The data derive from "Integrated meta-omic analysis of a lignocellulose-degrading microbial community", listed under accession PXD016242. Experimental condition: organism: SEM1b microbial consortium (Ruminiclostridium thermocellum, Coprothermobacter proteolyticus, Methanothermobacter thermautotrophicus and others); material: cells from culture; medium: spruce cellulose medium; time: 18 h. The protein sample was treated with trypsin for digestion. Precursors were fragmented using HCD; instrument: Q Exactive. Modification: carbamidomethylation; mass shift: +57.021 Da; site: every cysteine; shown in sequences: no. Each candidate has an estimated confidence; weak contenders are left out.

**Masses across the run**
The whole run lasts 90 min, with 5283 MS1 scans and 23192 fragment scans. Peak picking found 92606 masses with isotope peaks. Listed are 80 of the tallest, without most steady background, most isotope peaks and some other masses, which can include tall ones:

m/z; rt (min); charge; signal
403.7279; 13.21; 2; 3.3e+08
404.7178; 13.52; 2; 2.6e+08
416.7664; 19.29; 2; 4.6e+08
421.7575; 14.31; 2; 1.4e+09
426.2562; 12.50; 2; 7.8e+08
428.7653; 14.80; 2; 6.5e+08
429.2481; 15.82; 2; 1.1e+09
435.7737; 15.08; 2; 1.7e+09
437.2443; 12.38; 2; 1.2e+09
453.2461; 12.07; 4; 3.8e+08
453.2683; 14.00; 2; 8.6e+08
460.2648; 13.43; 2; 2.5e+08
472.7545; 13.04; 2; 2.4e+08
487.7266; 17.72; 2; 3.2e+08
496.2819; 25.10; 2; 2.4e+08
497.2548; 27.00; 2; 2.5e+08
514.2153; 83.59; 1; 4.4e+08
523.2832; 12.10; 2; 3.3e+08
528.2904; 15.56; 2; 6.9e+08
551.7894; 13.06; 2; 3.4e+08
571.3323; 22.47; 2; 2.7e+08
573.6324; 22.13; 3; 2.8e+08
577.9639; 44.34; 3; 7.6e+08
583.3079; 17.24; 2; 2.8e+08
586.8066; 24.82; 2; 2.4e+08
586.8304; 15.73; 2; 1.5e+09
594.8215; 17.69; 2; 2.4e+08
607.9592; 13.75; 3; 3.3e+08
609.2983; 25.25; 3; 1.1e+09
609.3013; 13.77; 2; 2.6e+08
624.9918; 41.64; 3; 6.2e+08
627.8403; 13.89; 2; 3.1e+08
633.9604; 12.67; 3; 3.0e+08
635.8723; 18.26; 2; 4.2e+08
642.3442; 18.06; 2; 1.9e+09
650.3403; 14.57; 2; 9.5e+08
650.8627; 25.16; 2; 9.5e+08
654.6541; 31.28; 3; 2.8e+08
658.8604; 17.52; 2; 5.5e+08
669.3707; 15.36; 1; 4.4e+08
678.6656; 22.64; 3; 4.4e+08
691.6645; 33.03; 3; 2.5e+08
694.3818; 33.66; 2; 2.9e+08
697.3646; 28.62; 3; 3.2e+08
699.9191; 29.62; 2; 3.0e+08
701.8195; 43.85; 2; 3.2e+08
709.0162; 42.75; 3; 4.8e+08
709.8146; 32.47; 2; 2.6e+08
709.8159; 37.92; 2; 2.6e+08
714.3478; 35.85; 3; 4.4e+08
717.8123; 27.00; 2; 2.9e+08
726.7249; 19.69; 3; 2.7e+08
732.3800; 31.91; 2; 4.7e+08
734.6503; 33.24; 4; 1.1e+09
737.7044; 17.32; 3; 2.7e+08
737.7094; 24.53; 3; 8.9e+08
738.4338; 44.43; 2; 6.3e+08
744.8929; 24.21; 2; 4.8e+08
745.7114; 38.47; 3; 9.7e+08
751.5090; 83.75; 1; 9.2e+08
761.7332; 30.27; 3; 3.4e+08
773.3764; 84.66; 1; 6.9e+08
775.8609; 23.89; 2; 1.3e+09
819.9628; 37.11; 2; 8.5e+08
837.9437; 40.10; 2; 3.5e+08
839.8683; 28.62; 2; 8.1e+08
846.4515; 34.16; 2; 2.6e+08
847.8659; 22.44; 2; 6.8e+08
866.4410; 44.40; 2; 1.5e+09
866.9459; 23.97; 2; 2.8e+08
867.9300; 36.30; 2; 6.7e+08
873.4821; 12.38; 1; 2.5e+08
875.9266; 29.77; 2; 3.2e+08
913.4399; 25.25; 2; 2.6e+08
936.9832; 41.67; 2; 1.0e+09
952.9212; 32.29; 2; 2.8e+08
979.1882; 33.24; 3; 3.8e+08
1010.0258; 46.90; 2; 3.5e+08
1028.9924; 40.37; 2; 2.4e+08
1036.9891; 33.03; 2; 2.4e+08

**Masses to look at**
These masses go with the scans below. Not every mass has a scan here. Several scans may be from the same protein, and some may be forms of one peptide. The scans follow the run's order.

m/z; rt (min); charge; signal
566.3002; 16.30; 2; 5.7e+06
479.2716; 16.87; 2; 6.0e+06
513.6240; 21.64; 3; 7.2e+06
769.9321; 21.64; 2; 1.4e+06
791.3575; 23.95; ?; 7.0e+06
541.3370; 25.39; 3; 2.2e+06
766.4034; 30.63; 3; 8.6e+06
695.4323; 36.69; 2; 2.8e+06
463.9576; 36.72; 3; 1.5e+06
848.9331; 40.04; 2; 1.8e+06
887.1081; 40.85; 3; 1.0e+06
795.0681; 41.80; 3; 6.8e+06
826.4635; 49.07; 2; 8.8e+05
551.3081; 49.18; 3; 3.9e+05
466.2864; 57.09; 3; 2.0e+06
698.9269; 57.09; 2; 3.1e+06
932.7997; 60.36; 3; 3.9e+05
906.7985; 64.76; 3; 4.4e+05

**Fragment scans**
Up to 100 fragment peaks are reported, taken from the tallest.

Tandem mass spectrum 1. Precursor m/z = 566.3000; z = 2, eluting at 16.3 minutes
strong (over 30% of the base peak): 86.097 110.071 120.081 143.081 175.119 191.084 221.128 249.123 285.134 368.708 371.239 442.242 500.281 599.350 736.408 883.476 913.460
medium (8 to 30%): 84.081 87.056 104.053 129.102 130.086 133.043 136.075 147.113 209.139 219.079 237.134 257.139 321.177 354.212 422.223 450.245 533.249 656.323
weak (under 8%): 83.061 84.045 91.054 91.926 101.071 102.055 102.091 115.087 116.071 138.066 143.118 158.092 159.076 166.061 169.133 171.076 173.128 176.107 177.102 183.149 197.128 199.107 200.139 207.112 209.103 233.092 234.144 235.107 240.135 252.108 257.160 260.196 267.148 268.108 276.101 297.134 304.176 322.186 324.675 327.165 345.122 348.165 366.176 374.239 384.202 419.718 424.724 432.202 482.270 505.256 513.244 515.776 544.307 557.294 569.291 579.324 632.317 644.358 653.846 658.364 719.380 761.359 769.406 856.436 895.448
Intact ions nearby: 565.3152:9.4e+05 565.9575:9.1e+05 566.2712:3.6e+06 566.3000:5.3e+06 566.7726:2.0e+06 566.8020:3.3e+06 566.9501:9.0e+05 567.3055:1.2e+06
Interpretation: TFFHVEPVR
P(correct): 0.99
Source protein: Beta-lactamase (Cst_c04720, L7VLH5, Thermoclostridium stercorarium)
Assignments: 84.045 is imm. E-H2O, 102.055 is imm. E, 110.071 is imm. H, 120.081 is imm. F, 158.092 is y1-NH3, 169.133 is int(PV-CO), 175.119 is y1, 197.128 is int(PV), 209.139 is int(HV-CO), 221.128 is a2, 237.134 is int(HV), 249.123 is b2, 257.139 is int(FH-CO), 257.160 is y2-NH3, 285.134 is int(FH), 348.165 is int(HVE-H2O), 354.212 is y3-NH3, 366.176 is int(HVE), 368.708 is y6²⁺, 371.239 is y3, 384.202 is int(FHV), 432.202 is int(FFH), 442.242 is y7²⁺, 482.270 is y4-H2O, 500.281 is y4, 505.256 is a4, 513.244 is int(FHVE), 515.776 is y8²⁺, 533.249 is b4, 557.294 is parent-H2O²⁺, 599.350 is y5, 632.317 is b5, 719.380 is y6-NH3, 736.408 is y6, 761.359 is b6, 883.476 is y7
Probably co-isolated: HALQMCAEVFHNLK (3+, m/z 566.61): 147.113 is y1, 209.103 is b2, 260.196 is y2, 322.186 is b3, 374.239 is y3, 450.245 is b4, 658.364 is y5

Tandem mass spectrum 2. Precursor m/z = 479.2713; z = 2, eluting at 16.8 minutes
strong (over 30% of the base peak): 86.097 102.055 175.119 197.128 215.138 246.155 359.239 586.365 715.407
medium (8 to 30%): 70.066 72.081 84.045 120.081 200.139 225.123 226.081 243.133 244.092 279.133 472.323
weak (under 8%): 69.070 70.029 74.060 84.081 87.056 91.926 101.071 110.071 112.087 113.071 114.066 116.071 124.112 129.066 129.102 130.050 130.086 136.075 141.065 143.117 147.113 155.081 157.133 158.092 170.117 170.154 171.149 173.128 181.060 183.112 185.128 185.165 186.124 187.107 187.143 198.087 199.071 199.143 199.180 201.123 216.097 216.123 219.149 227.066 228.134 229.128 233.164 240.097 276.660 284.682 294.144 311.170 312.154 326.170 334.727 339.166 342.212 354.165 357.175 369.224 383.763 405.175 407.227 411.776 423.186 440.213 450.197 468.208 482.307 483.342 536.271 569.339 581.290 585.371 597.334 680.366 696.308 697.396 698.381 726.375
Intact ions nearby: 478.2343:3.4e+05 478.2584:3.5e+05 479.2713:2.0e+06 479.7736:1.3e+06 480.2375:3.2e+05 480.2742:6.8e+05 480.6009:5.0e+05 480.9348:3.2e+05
Interpretation: ELENIIAR
P(correct): 0.99
Source protein: DNA-binding transcriptional regulator NtrC (COPRO5265_0370, B5Y7I9, Coprothermobacter proteolyticus)
Assignments: 84.045 is imm. E-H2O, 86.097 is imm. L/I, 87.056 is imm. N, 102.055 is a1, 112.087 is imm. R-NH3, 157.133 is int(IA-CO), 158.092 is y1-NH3, 175.119 is y1, 185.128 is int(IA), 200.139 is int(NI-CO), 215.138 is a2, 216.097 is int(EN-CO), 225.123 is b2-H2O, 226.081 is int(EN-H2O), 228.134 is int(NI), 229.128 is y2-NH3, 243.133 is b2, 244.092 is int(EN), 246.155 is y2, 339.166 is int(LEN-H2O), 342.212 is y3-NH3, 354.165 is b3-H2O, 357.175 is int(LEN), 359.239 is y3, 468.208 is b4-H2O, 472.323 is y4, 569.339 is y5-NH3, 581.290 is b5-H2O, 586.365 is y5, 697.396 is y6-H2O, 698.381 is y6-NH3, 715.407 is y6

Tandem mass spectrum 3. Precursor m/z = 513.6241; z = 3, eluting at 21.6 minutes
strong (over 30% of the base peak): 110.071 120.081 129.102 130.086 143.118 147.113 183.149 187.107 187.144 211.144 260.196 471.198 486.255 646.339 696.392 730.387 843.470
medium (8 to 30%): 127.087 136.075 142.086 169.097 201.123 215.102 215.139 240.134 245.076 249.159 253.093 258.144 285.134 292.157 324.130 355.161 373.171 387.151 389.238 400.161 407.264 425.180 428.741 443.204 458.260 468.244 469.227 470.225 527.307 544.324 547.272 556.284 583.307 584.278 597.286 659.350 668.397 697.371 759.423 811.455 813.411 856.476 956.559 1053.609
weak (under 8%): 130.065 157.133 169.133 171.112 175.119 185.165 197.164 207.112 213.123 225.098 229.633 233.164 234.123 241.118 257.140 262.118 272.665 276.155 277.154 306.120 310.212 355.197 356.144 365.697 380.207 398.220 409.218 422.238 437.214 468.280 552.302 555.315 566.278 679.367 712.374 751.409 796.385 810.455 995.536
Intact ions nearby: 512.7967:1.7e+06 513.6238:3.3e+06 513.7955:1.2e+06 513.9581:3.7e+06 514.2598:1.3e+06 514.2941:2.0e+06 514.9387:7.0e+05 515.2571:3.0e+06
Interpretation: KEDIPLLADHFIK
P(correct): 0.99
Source protein: DNA-binding transcriptional regulator NtrC (COPRO5265_0370, B5Y7I9, Coprothermobacter proteolyticus)
Assignments: 110.071 is imm. H, 120.081 is imm. F, 129.102 is y1-H2O, 130.086 is y1-NH3, 147.113 is y1, 240.134 is b2-H2O, 241.118 is b2-NH3, 258.144 is b2, 260.196 is y2, 272.665 is y4²⁺, 292.157 is b5²⁺, 324.130 is int(ADH), 355.161 is b3-H2O, 356.144 is b3-NH3, 365.697 is y6²⁺, 373.171 is b3, 398.220 is int(HFI), 400.161 is int(DHF), 407.264 is y3, 422.238 is y7²⁺, 437.214 is int(LADH), 458.260 is a4, 468.244 is b4-H2O, 469.227 is b4-NH3, 471.198 is int(ADHF), 486.255 is b4, 527.307 is y9²⁺, 544.324 is y4, 555.315 is a5, 566.278 is b5-NH3, 583.307 is b5, 659.350 is y5, 668.397 is a6, 679.367 is b6-NH3, 696.392 is b6, 697.371 is y12-NH3²⁺, 712.374 is y6-H2O, 730.387 is y6, 843.470 is y7, 956.559 is y8, 995.536 is b9, 1053.609 is y9

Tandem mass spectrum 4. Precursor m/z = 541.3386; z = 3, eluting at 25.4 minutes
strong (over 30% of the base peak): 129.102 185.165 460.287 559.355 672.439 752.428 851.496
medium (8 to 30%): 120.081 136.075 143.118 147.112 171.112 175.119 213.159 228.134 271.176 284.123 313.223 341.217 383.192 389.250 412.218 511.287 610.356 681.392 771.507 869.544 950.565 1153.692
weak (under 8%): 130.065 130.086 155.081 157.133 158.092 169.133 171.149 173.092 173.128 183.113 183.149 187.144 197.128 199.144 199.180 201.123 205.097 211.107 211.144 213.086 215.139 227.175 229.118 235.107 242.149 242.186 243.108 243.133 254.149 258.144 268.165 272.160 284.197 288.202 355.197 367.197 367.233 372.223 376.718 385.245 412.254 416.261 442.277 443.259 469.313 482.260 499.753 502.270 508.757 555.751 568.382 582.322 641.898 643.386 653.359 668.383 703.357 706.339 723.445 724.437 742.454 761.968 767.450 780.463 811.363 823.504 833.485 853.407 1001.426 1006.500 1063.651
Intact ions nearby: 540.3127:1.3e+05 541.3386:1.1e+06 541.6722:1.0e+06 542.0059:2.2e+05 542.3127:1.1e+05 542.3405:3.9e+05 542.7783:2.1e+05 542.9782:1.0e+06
Interpretation: LAGVKPDAVIIVATVR
P(correct): 0.30
Competing matches: LAGVKPDAVIVIATVR [0.10]; another sequence or form [0.60]
Assignments, taking the likeliest candidate: 157.133 is a2, 158.092 is y1-NH3, 175.119 is y1, 242.149 is b3, 313.223 is a4, 341.217 is b4, 376.718 is b8²⁺, 469.313 is b5, 681.392 is b7, 724.437 is a8, 752.428 is b8, 771.507 is y7, 823.504 is a9, 833.485 is b9-H2O, 851.496 is b9, 1153.692 is y11

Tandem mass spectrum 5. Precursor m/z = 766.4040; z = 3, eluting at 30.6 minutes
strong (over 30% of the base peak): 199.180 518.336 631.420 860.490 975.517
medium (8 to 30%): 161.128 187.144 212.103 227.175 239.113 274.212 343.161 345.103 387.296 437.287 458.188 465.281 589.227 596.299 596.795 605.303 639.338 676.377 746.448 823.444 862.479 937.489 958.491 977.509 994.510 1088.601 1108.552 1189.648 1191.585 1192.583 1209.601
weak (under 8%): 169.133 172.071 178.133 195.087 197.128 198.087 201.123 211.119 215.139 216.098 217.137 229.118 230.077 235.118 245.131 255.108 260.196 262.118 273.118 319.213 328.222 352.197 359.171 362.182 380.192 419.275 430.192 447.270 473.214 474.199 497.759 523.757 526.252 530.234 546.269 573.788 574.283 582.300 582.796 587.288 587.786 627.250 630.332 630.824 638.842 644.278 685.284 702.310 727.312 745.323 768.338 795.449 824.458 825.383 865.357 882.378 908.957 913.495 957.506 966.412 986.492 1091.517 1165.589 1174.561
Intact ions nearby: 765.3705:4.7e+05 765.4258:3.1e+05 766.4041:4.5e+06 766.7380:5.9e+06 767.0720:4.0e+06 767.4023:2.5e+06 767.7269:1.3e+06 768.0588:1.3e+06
Interpretation: no peptide assigned

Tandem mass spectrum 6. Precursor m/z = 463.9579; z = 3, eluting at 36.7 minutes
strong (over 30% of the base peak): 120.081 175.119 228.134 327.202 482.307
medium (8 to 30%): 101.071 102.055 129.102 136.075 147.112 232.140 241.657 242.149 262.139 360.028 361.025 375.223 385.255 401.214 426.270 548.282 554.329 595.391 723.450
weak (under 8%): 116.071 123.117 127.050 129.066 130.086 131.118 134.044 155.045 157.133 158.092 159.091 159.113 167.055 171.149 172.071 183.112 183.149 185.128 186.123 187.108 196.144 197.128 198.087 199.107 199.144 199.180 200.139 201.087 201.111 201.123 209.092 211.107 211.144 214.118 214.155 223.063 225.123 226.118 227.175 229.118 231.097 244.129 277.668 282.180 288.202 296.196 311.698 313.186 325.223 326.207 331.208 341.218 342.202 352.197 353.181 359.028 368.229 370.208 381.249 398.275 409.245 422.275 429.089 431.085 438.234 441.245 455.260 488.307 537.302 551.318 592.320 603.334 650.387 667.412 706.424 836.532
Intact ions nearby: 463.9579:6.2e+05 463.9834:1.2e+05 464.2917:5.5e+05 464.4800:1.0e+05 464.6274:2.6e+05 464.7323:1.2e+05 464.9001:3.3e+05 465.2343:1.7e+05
Interpretation: LNVVQIQLPPLR
P(correct): 0.99
Source protein: DNA-binding transcriptional regulator NtrC (COPRO5265_0370, B5Y7I9, Coprothermobacter proteolyticus)
Assignments: 101.071 is imm. Q, 158.092 is y1-NH3, 171.149 is int(VV-CO), 175.119 is y1, 183.149 is int(LP-CO), 186.123 is int(NV-CO), 199.144 is int(VV), 200.139 is a2, 211.107 is b2-NH3, 211.144 is int(LP), 214.118 is int(NV), 214.155 is int(QI-CO), 228.134 is b2, 241.657 is y4²⁺, 242.149 is int(QI), 288.202 is y2, 313.186 is int(NVV), 327.202 is b3, 341.218 is int(VQI), 368.229 is y3-NH3, 370.208 is int(QIQ), 385.255 is y3, 398.275 is a4, 409.245 is b4-NH3, 426.270 is b4, 441.245 is int(NVVQ), 482.307 is y4, 537.302 is b5-NH3, 554.329 is b5, 595.391 is y5, 650.387 is b6-NH3, 667.412 is b6, 706.424 is y6-NH3, 723.450 is y6, 836.532 is y7

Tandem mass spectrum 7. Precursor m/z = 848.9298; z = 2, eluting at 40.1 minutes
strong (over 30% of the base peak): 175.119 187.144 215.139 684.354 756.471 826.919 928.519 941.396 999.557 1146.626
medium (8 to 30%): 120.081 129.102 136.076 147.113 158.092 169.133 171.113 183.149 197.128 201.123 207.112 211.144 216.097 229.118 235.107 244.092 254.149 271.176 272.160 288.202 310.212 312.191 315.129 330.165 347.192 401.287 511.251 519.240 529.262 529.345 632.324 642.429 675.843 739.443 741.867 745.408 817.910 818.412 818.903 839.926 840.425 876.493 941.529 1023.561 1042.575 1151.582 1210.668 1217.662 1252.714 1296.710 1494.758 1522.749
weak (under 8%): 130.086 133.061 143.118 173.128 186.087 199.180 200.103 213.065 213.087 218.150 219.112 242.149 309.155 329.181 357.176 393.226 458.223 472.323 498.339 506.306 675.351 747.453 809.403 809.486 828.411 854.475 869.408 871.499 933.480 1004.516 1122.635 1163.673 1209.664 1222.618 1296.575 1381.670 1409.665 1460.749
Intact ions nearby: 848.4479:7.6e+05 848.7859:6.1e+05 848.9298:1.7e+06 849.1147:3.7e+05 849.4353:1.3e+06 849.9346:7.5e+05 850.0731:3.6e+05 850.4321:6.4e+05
Interpretation: unassigned

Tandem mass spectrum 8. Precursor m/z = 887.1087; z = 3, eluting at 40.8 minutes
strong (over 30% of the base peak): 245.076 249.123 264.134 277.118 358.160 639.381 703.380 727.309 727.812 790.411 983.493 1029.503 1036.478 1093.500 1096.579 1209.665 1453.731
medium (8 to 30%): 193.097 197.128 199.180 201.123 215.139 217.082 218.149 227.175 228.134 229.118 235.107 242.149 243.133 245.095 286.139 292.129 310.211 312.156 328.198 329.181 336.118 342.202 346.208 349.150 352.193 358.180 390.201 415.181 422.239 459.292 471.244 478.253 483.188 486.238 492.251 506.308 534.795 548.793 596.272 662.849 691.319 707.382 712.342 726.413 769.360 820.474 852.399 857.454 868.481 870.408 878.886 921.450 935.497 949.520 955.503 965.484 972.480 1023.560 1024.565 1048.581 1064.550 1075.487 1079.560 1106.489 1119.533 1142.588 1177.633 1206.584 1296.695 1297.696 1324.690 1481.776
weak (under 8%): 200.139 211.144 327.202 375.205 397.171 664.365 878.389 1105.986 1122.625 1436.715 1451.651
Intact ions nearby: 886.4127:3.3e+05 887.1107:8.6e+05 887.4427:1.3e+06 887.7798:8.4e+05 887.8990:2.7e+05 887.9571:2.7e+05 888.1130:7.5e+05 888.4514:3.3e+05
Interpretation: FELANHGTILLDEIGDMSPM(+15.99)LQAK
P(correct): 0.99
Source protein: DNA-binding transcriptional regulator NtrC (COPRO5265_0370, B5Y7I9, Coprothermobacter proteolyticus)
Assignments: 197.128 is int(TI-H2O), 199.180 is int(IL-CO), 200.139 is y2-H2O, 201.123 is y2-NH3, 215.139 is int(TI), 217.082 is int(DE-CO), 218.149 is y2, 227.175 is int(IL), 229.118 is int(LD), 242.149 is int(LQ), 243.133 is int(EL), 245.076 is int(DE), 245.095 is int(PM(+15.99)), 249.123 is a2, 277.118 is b2, 286.139 is int(IGD), 328.198 is y3-H2O, 329.181 is y3-NH3, 342.202 is int(LLD), 346.208 is y3, 352.193 is y6²⁺, 358.160 is int(LDE), 358.180 is int(PM(+15.99)L), 390.201 is b3, 415.181 is int(DEIG), 459.292 is y4, 471.244 is int(LLDE), 486.238 is int(PM(+15.99)LQ), 492.251 is b9²⁺, 548.793 is b10²⁺, 639.381 is y6-CH4SO, 662.849 is b12²⁺, 703.380 is y6, 712.342 is b6, 726.413 is y7-CH4SO, 769.360 is b7, 790.411 is y7, 852.399 is b8-H2O, 857.454 is y8-CH4SO, 870.408 is b8, 921.450 is y8, 955.503 is a9, 965.484 is b9-H2O, 972.480 is y9-CH4SO, 983.493 is b9, 1029.503 is y10-CH4SO, 1036.478 is y9, 1075.487 is y10-H2O, 1079.560 is b10-NH3, 1093.500 is y10, 1096.579 is b10, 1142.588 is y11-CH4SO, 1206.584 is y11, 1209.665 is b11, 1296.695 is a12, 1297.696 is a12 M+1, 1324.690 is b12, 1436.715 is b13-NH3, 1453.731 is b13

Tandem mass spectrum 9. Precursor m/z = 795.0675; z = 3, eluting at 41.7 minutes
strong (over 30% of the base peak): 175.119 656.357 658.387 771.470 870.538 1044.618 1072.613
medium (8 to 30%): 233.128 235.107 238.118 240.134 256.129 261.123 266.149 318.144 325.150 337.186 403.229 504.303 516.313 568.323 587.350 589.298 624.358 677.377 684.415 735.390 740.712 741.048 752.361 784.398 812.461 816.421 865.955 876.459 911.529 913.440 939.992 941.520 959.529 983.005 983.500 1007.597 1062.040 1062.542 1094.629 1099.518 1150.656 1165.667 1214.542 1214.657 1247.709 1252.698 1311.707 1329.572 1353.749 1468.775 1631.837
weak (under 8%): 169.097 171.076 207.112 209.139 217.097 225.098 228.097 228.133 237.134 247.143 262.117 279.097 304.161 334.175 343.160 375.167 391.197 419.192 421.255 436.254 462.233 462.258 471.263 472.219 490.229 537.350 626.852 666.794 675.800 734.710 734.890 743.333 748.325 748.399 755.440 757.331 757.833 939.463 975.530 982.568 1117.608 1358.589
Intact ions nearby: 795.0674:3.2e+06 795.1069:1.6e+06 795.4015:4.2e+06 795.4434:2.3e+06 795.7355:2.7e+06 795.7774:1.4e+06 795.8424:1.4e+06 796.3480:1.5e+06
Interpretation: YPGTSFVYDTSASHVLAALVER
P(correct): 0.99
Source protein: Beta-lactamase (Cst_c04720, L7VLH5, Thermoclostridium stercorarium)
Assignments: 175.119 is y1, 207.112 is int(SF-CO), 209.139 is int(HV-CO), 217.097 is int(SF-H2O), 225.098 is int(SH), 233.128 is a2, 235.107 is int(SF), 237.134 is int(HV), 238.118 is int(PGT-H2O), 247.143 is int(FV), 256.129 is int(PGT), 261.123 is b2, 279.097 is int(YD), 304.161 is y2, 318.144 is b3, 334.175 is int(SFV), 343.160 is int(PGTS), 391.197 is a4, 403.229 is y3, 419.192 is b4, 421.255 is int(HVLA), 490.229 is int(PGTSF), 504.303 is y9²⁺, 516.313 is y4, 587.350 is y5, 589.298 is int(PGTSFV), 626.852 is y12²⁺, 658.387 is y6, 677.377 is y13²⁺, 734.890 is y14²⁺, 735.390 is y14²⁺ M+1, 740.712 is y21³⁺, 741.048 is y21³⁺ M+1, 748.325 is b14-H2O²⁺, 752.361 is b7, 757.331 is b14²⁺, 757.833 is b14²⁺ M+1, 771.470 is y7, 816.421 is y15²⁺, 865.955 is y16²⁺, 870.538 is y8, 983.005 is y18²⁺, 983.500 is y18²⁺ M+1, 1007.597 is y9, 1062.040 is y20²⁺, 1062.542 is y20²⁺ M+1, 1094.629 is y10, 1165.667 is y11, 1252.698 is y12, 1353.749 is y13, 1358.589 is b13-H2O, 1468.775 is y14, 1631.837 is y15

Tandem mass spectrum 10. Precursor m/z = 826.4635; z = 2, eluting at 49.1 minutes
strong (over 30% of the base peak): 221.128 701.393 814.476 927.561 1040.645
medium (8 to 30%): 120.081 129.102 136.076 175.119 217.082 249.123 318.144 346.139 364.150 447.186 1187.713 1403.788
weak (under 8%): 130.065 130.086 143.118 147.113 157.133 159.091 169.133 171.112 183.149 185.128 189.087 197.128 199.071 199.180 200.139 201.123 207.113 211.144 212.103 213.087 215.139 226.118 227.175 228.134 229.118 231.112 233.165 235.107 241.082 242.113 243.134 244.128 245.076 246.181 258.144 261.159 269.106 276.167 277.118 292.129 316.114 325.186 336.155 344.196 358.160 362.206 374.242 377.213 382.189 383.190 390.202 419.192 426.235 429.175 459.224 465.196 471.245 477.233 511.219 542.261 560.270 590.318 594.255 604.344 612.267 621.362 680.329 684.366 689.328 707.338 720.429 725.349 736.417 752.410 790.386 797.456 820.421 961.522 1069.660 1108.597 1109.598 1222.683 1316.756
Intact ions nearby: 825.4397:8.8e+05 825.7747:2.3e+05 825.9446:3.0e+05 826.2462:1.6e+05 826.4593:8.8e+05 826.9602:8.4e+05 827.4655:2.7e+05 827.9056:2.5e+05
Interpretation: TFSEFLLLPNLTTR
P(correct): 0.90
Source protein: Inosine-5'-monophosphate dehydrogenase GuaB (guaB, L7VNY5, Thermoclostridium stercorarium)
Assignments: 120.081 is imm. F, 175.119 is y1, 183.149 is int(LP-CO), 189.087 is int(SE-CO), 197.128 is int(LT-H2O), 199.071 is int(SE-H2O), 199.180 is int(LL-CO), 200.139 is int(NL-CO), 207.113 is int(FS-CO), 211.144 is int(LP), 212.103 is int(PN), 215.139 is int(LT), 217.082 is int(SE), 221.128 is a2, 227.175 is int(LL), 228.134 is int(NL), 231.112 is b2-H2O, 233.165 is int(FL-CO), 235.107 is int(FS), 249.123 is b2, 261.159 is int(FL), 276.167 is y2, 277.118 is int(EF), 318.144 is b3-H2O, 325.186 is int(LPN), 336.155 is b3, 346.139 is int(FSE-H2O), 364.150 is int(FSE), 374.242 is int(FLL), 377.213 is y3, 390.202 is int(EFL), 426.235 is int(PNLT), 447.186 is b4-H2O, 465.196 is b4, 477.233 is int(SEFL), 511.219 is int(FSEF), 594.255 is b5-H2O, 604.344 is y5, 612.267 is b5, 684.366 is y6-NH3, 701.393 is y6, 707.338 is b6-H2O, 725.349 is b6, 797.456 is y7-NH3, 814.476 is y7, 820.421 is b7-H2O, 927.561 is y8, 1040.645 is y9, 1187.713 is y10, 1316.756 is y11, 1403.788 is y12

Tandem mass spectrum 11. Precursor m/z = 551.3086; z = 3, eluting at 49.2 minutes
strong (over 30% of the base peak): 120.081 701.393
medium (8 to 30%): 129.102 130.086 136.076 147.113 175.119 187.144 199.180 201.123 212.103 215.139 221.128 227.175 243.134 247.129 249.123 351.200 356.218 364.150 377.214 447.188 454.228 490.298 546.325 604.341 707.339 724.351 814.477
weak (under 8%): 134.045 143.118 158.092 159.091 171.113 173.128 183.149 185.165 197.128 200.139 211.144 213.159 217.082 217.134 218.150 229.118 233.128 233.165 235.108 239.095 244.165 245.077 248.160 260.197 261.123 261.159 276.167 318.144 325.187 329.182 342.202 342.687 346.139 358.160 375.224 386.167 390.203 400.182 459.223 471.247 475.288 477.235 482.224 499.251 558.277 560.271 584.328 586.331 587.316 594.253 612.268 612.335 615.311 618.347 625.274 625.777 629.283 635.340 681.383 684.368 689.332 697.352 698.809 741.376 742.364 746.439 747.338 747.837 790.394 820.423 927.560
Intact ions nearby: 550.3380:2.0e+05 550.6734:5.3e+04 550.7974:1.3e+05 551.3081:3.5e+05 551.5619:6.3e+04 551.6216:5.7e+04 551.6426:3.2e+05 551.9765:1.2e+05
The same neutral mass as scan 10, in a different charge state and at about the same time. Shared peaks include scan 10's b5, y1, y2, y3, y5, y6, y7 and y8.
Interpretation: TFSEFLLLPNLTTR
P(correct): 0.99
Source protein: Inosine-5'-monophosphate dehydrogenase GuaB (guaB, L7VNY5, Thermoclostridium stercorarium)
Assignments: 120.081 is imm. F, 158.092 is y1-NH3, 175.119 is y1, 183.149 is int(LP-CO), 187.144 is int(LT-CO), 197.128 is int(LT-H2O), 199.180 is int(LL-CO), 211.144 is int(LP), 212.103 is int(PN), 215.139 is int(LT), 217.082 is int(SE), 221.128 is a2, 227.175 is int(LL), 233.165 is int(FL-CO), 235.108 is int(FS), 249.123 is b2, 261.159 is int(FL), 276.167 is y2, 318.144 is b3-H2O, 325.187 is int(LPN), 329.182 is int(NLT), 342.687 is y6-NH3²⁺, 346.139 is int(FSE-H2O), 351.200 is y6²⁺, 364.150 is int(FSE), 377.214 is y3, 390.203 is int(EFL), 447.188 is b4-H2O, 477.235 is int(SEFL), 490.298 is y4, 586.331 is y5-H2O, 587.316 is y5-NH3, 594.253 is b5-H2O, 604.341 is y5, 612.268 is b5, 684.368 is y6-NH3, 701.393 is y6, 707.339 is b6-H2O, 814.477 is y7, 820.423 is b7-H2O, 927.560 is y8

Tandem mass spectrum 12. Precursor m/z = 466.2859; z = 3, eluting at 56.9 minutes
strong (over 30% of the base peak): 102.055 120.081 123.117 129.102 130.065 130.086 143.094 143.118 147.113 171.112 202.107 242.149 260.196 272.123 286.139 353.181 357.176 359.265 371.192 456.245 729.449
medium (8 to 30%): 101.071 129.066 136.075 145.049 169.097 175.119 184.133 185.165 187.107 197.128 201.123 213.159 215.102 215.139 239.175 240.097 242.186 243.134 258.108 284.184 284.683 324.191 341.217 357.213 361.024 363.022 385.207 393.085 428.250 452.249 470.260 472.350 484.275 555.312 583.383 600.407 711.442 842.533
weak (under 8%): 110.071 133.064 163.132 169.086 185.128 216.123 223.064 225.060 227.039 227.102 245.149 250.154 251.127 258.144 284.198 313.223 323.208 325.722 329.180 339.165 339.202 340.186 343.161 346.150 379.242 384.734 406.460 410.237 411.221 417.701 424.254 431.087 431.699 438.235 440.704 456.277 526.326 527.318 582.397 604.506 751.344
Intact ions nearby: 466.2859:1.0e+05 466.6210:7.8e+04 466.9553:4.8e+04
Interpretation: VDGLAVLEQLVLK
P(correct): 0.99
Source protein: DNA-binding transcriptional regulator NtrC (COPRO5265_0370, B5Y7I9, Coprothermobacter proteolyticus)
Assignments: 101.071 is imm. Q, 102.055 is imm. E, 129.102 is y1-H2O, 130.086 is y1-NH3, 147.113 is y1, 187.107 is a2, 215.102 is b2, 242.149 is int(GLA), 242.186 is y2-H2O, 260.196 is y2, 272.123 is b3, 284.198 is int(LAV), 286.139 is int(DGL), 341.217 is int(QLV), 353.181 is int(LEQ-H2O), 357.176 is int(DGLA), 357.213 is a4, 359.265 is y3, 371.192 is int(LEQ), 385.207 is b4, 428.250 is a5, 438.235 is b5-H2O, 456.245 is b5, 470.260 is int(VLEQ), 472.350 is y4, 484.275 is int(LEQL), 527.318 is a6, 555.312 is b6, 583.383 is y5-NH3, 600.407 is y5, 711.442 is y6-H2O, 729.449 is y6, 842.533 is y7

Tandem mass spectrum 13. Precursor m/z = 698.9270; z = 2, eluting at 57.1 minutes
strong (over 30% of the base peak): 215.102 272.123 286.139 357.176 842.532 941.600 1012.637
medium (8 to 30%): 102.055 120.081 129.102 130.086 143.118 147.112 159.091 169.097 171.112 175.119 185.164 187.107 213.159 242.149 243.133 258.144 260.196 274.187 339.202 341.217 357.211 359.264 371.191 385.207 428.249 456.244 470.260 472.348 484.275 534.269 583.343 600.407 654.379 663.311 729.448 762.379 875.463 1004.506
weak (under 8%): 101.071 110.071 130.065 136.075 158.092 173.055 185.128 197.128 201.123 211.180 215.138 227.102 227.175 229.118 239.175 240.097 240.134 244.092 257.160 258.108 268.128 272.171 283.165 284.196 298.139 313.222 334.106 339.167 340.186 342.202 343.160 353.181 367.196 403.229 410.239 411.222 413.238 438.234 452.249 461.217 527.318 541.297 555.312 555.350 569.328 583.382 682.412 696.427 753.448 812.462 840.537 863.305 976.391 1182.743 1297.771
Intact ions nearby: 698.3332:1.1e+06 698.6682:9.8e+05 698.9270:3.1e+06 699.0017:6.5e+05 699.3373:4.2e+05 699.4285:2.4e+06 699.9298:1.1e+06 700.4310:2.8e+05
The same neutral mass as scan 12, at another charge and at about the same time. Recurring here: scan 12's b6, y1, y2, y3, y4, y5, y6 and y7.
Interpretation: VDGLAVLEQLVLK
P(correct): 0.99
Source protein: DNA-binding transcriptional regulator NtrC (COPRO5265_0370, B5Y7I9, Coprothermobacter proteolyticus)
Assignments: 101.071 is imm. Q, 102.055 is imm. E, 129.102 is y1-H2O, 130.086 is y1-NH3, 147.112 is y1, 187.107 is a2, 215.102 is b2, 242.149 is int(GLA), 260.196 is y2, 272.123 is b3, 284.196 is int(LAV), 286.139 is int(DGL), 341.217 is int(QLV), 342.202 is int(VLE), 353.181 is int(LEQ-H2O), 357.176 is int(DGLA), 357.211 is a4, 359.264 is y3, 367.196 is b4-H2O, 371.191 is int(LEQ), 385.207 is b4, 413.238 is int(AVLE), 428.249 is a5, 438.234 is b5-H2O, 456.244 is b5, 470.260 is int(VLEQ), 472.348 is y4, 484.275 is int(LEQL), 527.318 is a6, 555.312 is b6, 583.382 is y5-NH3, 600.407 is y5, 729.448 is y6, 842.532 is y7, 941.600 is y8, 1012.637 is y9, 1182.743 is y11, 1297.771 is y12

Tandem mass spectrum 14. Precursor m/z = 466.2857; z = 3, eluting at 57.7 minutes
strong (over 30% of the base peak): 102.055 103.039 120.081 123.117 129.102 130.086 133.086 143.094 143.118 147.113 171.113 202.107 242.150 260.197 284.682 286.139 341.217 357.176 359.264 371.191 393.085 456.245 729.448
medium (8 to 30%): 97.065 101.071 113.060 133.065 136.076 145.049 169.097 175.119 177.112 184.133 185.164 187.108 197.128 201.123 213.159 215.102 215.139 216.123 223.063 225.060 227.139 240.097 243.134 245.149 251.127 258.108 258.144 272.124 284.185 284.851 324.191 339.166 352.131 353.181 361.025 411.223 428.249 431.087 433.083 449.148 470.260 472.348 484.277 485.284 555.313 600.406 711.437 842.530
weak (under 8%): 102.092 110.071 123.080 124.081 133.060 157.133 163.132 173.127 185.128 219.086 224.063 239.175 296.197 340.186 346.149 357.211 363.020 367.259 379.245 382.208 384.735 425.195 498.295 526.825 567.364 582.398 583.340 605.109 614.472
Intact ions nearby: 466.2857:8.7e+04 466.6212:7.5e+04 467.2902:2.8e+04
Same precursor as scan 12. The peaks in common include scan 12's b6, y1, y2, y3, y4, y5, y6 and y7.
Interpretation: VDGLAVLEQLVLK
P(correct): 0.99
Source protein: DNA-binding transcriptional regulator NtrC (COPRO5265_0370, B5Y7I9, Coprothermobacter proteolyticus)
Assignments: 101.071 is imm. Q, 102.055 is imm. E, 129.102 is y1-H2O, 130.086 is y1-NH3, 147.113 is y1, 187.108 is a2, 215.102 is b2, 242.150 is int(GLA), 260.197 is y2, 272.124 is b3, 286.139 is int(DGL), 341.217 is int(QLV), 353.181 is int(LEQ-H2O), 357.176 is int(DGLA), 359.264 is y3, 371.191 is int(LEQ), 428.249 is a5, 456.245 is b5, 470.260 is int(VLEQ), 472.348 is y4, 484.277 is int(LEQL), 555.313 is b6, 600.406 is y5, 711.437 is y6-H2O, 729.448 is y6, 842.530 is y7

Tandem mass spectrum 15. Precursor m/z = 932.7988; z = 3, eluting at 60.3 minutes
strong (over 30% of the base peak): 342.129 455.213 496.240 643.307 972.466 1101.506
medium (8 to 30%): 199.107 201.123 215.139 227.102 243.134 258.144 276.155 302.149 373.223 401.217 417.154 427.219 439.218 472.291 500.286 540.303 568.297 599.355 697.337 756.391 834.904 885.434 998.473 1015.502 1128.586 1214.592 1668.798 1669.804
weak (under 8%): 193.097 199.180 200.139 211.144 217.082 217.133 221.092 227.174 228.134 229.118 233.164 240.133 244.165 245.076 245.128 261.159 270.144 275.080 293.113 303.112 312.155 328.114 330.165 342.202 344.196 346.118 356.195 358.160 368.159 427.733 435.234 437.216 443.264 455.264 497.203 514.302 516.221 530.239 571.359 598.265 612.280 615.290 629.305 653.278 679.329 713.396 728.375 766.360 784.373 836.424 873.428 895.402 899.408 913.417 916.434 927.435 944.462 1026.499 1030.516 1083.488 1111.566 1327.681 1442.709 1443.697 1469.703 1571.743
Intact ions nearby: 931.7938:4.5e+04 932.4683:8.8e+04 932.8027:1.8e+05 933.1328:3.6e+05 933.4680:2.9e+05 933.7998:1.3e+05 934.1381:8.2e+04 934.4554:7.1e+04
Interpretation: GPFVVVNCAAIPEDLLESELFGYEK
P(correct): 0.99
Source protein: DNA-binding transcriptional regulator NtrC (COPRO5265_0370, B5Y7I9, Coprothermobacter proteolyticus)
Assignments: 193.097 is int(GY-CO), 199.107 is int(PE-CO), 199.180 is int(LL-CO), 201.123 is int(DL-CO), 211.144 is int(IP), 215.139 is int(LE-CO), 217.082 is int(ES), 217.133 is int(PF-CO), 221.092 is int(GY), 227.102 is int(PE), 227.174 is int(LL), 229.118 is int(DL), 233.164 is int(LF-CO), 243.134 is int(LE), 245.076 is int(ED), 245.128 is int(PF), 258.144 is y2-H2O, 261.159 is int(LF), 275.080 is int(NC), 276.155 is y2, 293.113 is int(YE), 302.149 is b3, 303.112 is int(CAA), 312.155 is int(LES-H2O), 330.165 is int(LES), 342.129 is int(PED), 342.202 is int(DLL), 344.196 is int(PFV), 346.118 is int(NCA), 358.160 is int(EDL), 368.159 is int(FGY), 373.223 is a4, 401.217 is b4, 417.154 is int(NCAA), 439.218 is y3, 443.264 is int(PFVV), 455.213 is int(IPED), 472.291 is a5, 496.240 is y4, 497.203 is int(FGYE), 500.286 is b5, 568.297 is int(PEDLL), 571.359 is a6, 599.355 is b6, 643.307 is y5, 697.337 is int(PEDLLE), 713.396 is b7, 756.391 is y6, 834.904 is y14²⁺, 873.428 is b8, 885.434 is y7, 927.435 is b9-NH3, 944.462 is b9, 972.466 is y8, 998.473 is b10-NH3, 1015.502 is b10, 1083.488 is y9-H2O, 1101.506 is y9, 1111.566 is b11-NH3, 1128.586 is b11, 1214.592 is y10, 1327.681 is y11, 1442.709 is y12, 1469.703 is b14, 1571.743 is y13, 1668.798 is y14, 1669.804 is y14 M+1

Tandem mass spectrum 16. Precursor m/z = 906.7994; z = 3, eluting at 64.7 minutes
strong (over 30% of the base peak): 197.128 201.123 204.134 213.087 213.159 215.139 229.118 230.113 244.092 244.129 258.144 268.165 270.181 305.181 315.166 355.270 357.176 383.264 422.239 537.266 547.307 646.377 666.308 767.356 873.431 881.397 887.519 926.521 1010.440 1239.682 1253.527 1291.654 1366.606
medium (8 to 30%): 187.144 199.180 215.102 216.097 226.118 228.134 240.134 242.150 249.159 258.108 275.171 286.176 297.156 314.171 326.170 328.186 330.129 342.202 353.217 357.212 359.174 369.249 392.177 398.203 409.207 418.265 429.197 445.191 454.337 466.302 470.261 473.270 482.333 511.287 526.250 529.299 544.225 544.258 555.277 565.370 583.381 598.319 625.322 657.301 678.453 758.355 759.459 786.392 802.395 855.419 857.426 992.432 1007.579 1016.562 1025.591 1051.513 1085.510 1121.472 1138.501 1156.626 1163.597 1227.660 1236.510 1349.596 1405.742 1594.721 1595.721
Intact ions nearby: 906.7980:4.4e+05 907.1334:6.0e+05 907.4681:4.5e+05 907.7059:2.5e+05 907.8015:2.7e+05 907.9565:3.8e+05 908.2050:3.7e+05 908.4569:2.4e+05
Interpretation: LVGIVTIDDVVDIIDQENTEDFQK
P(correct): 0.99
Source protein: Magnesium transporter MgtE (mgtE, L7VQK2, Thermoclostridium stercorarium)
Assignments: 213.159 is b2, 258.144 is y2-NH3, 270.181 is b3, 275.171 is y2, 314.171 is int(DVV), 328.186 is int(VDI), 330.129 is int(DDV), 342.202 is int(DII), 355.270 is a4, 357.176 is int(IDQ), 369.249 is int(VGIV), 383.264 is b4, 422.239 is y3, 429.197 is int(DDVV), 445.191 is int(TIDD), 454.337 is a5, 470.261 is int(IIDQ), 482.333 is b5, 537.266 is y4, 565.370 is b6-H2O, 583.381 is b6, 666.308 is y5, 678.453 is b7-H2O, 767.356 is y6, 881.397 is y7, 926.521 is b9, 992.432 is y8-H2O, 1007.579 is b10-H2O, 1010.440 is y8, 1025.591 is b10, 1121.472 is y9-NH3, 1138.501 is y9, 1236.510 is y10-NH3, 1239.682 is b12, 1253.527 is y10, 1349.596 is y11-NH3, 1366.606 is y11, 1594.721 is y13, 1595.721 is y13 M+1

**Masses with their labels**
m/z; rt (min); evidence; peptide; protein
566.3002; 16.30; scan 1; TFFHVEPVR; Beta-lactamase (L7VLH5)
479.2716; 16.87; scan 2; ELENIIAR; DNA-binding transcriptional regulator NtrC (B5Y7I9)
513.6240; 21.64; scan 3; KEDIPLLADHFIK; DNA-binding transcriptional regulator NtrC (B5Y7I9)
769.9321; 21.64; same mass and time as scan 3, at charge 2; KEDIPLLADHFIK; DNA-binding transcriptional regulator NtrC (B5Y7I9)
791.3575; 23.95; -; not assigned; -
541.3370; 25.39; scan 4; LAGVKPDAVIIVATVR (only a guess); -
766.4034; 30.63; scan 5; not assigned; -
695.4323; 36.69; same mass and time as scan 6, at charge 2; LNVVQIQLPPLR; DNA-binding transcriptional regulator NtrC (B5Y7I9)
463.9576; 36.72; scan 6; LNVVQIQLPPLR; DNA-binding transcriptional regulator NtrC (B5Y7I9)
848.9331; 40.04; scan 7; not assigned; -
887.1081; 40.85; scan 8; FELANHGTILLDEIGDMSPM(+15.99)LQAK; DNA-binding transcriptional regulator NtrC (B5Y7I9)
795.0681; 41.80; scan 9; YPGTSFVYDTSASHVLAALVER; Beta-lactamase (L7VLH5)
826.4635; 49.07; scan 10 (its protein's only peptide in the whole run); TFSEFLLLPNLTTR; guaB (rests on one peptide)
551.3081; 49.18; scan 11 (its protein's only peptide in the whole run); TFSEFLLLPNLTTR; guaB (rests on one peptide)
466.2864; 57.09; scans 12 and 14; VDGLAVLEQLVLK; DNA-binding transcriptional regulator NtrC (B5Y7I9)
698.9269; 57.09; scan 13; VDGLAVLEQLVLK; DNA-binding transcriptional regulator NtrC (B5Y7I9)
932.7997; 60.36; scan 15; GPFVVVNCAAIPEDLLESELFGYEK; DNA-binding transcriptional regulator NtrC (B5Y7I9)
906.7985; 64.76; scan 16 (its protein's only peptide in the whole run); LVGIVTIDDVVDIIDQENTEDFQK; mgtE (rests on one peptide)

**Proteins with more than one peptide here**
- Scans 1 and 9: 2 peptides of Beta-lactamase (Cst_c04720, L7VLH5, Thermoclostridium stercorarium). These scans cover residues 142-172 of its 487 residues.
- Scans 2, 3, 6, 8, 12, 13, 14 and 15: 6 peptides of DNA-binding transcriptional regulator NtrC (COPRO5265_0370, B5Y7I9, Coprothermobacter proteolyticus). These scans cover residues 75-87, 203-227, 241-264, 314-325, 328-340 and 372-379 of its 459 residues.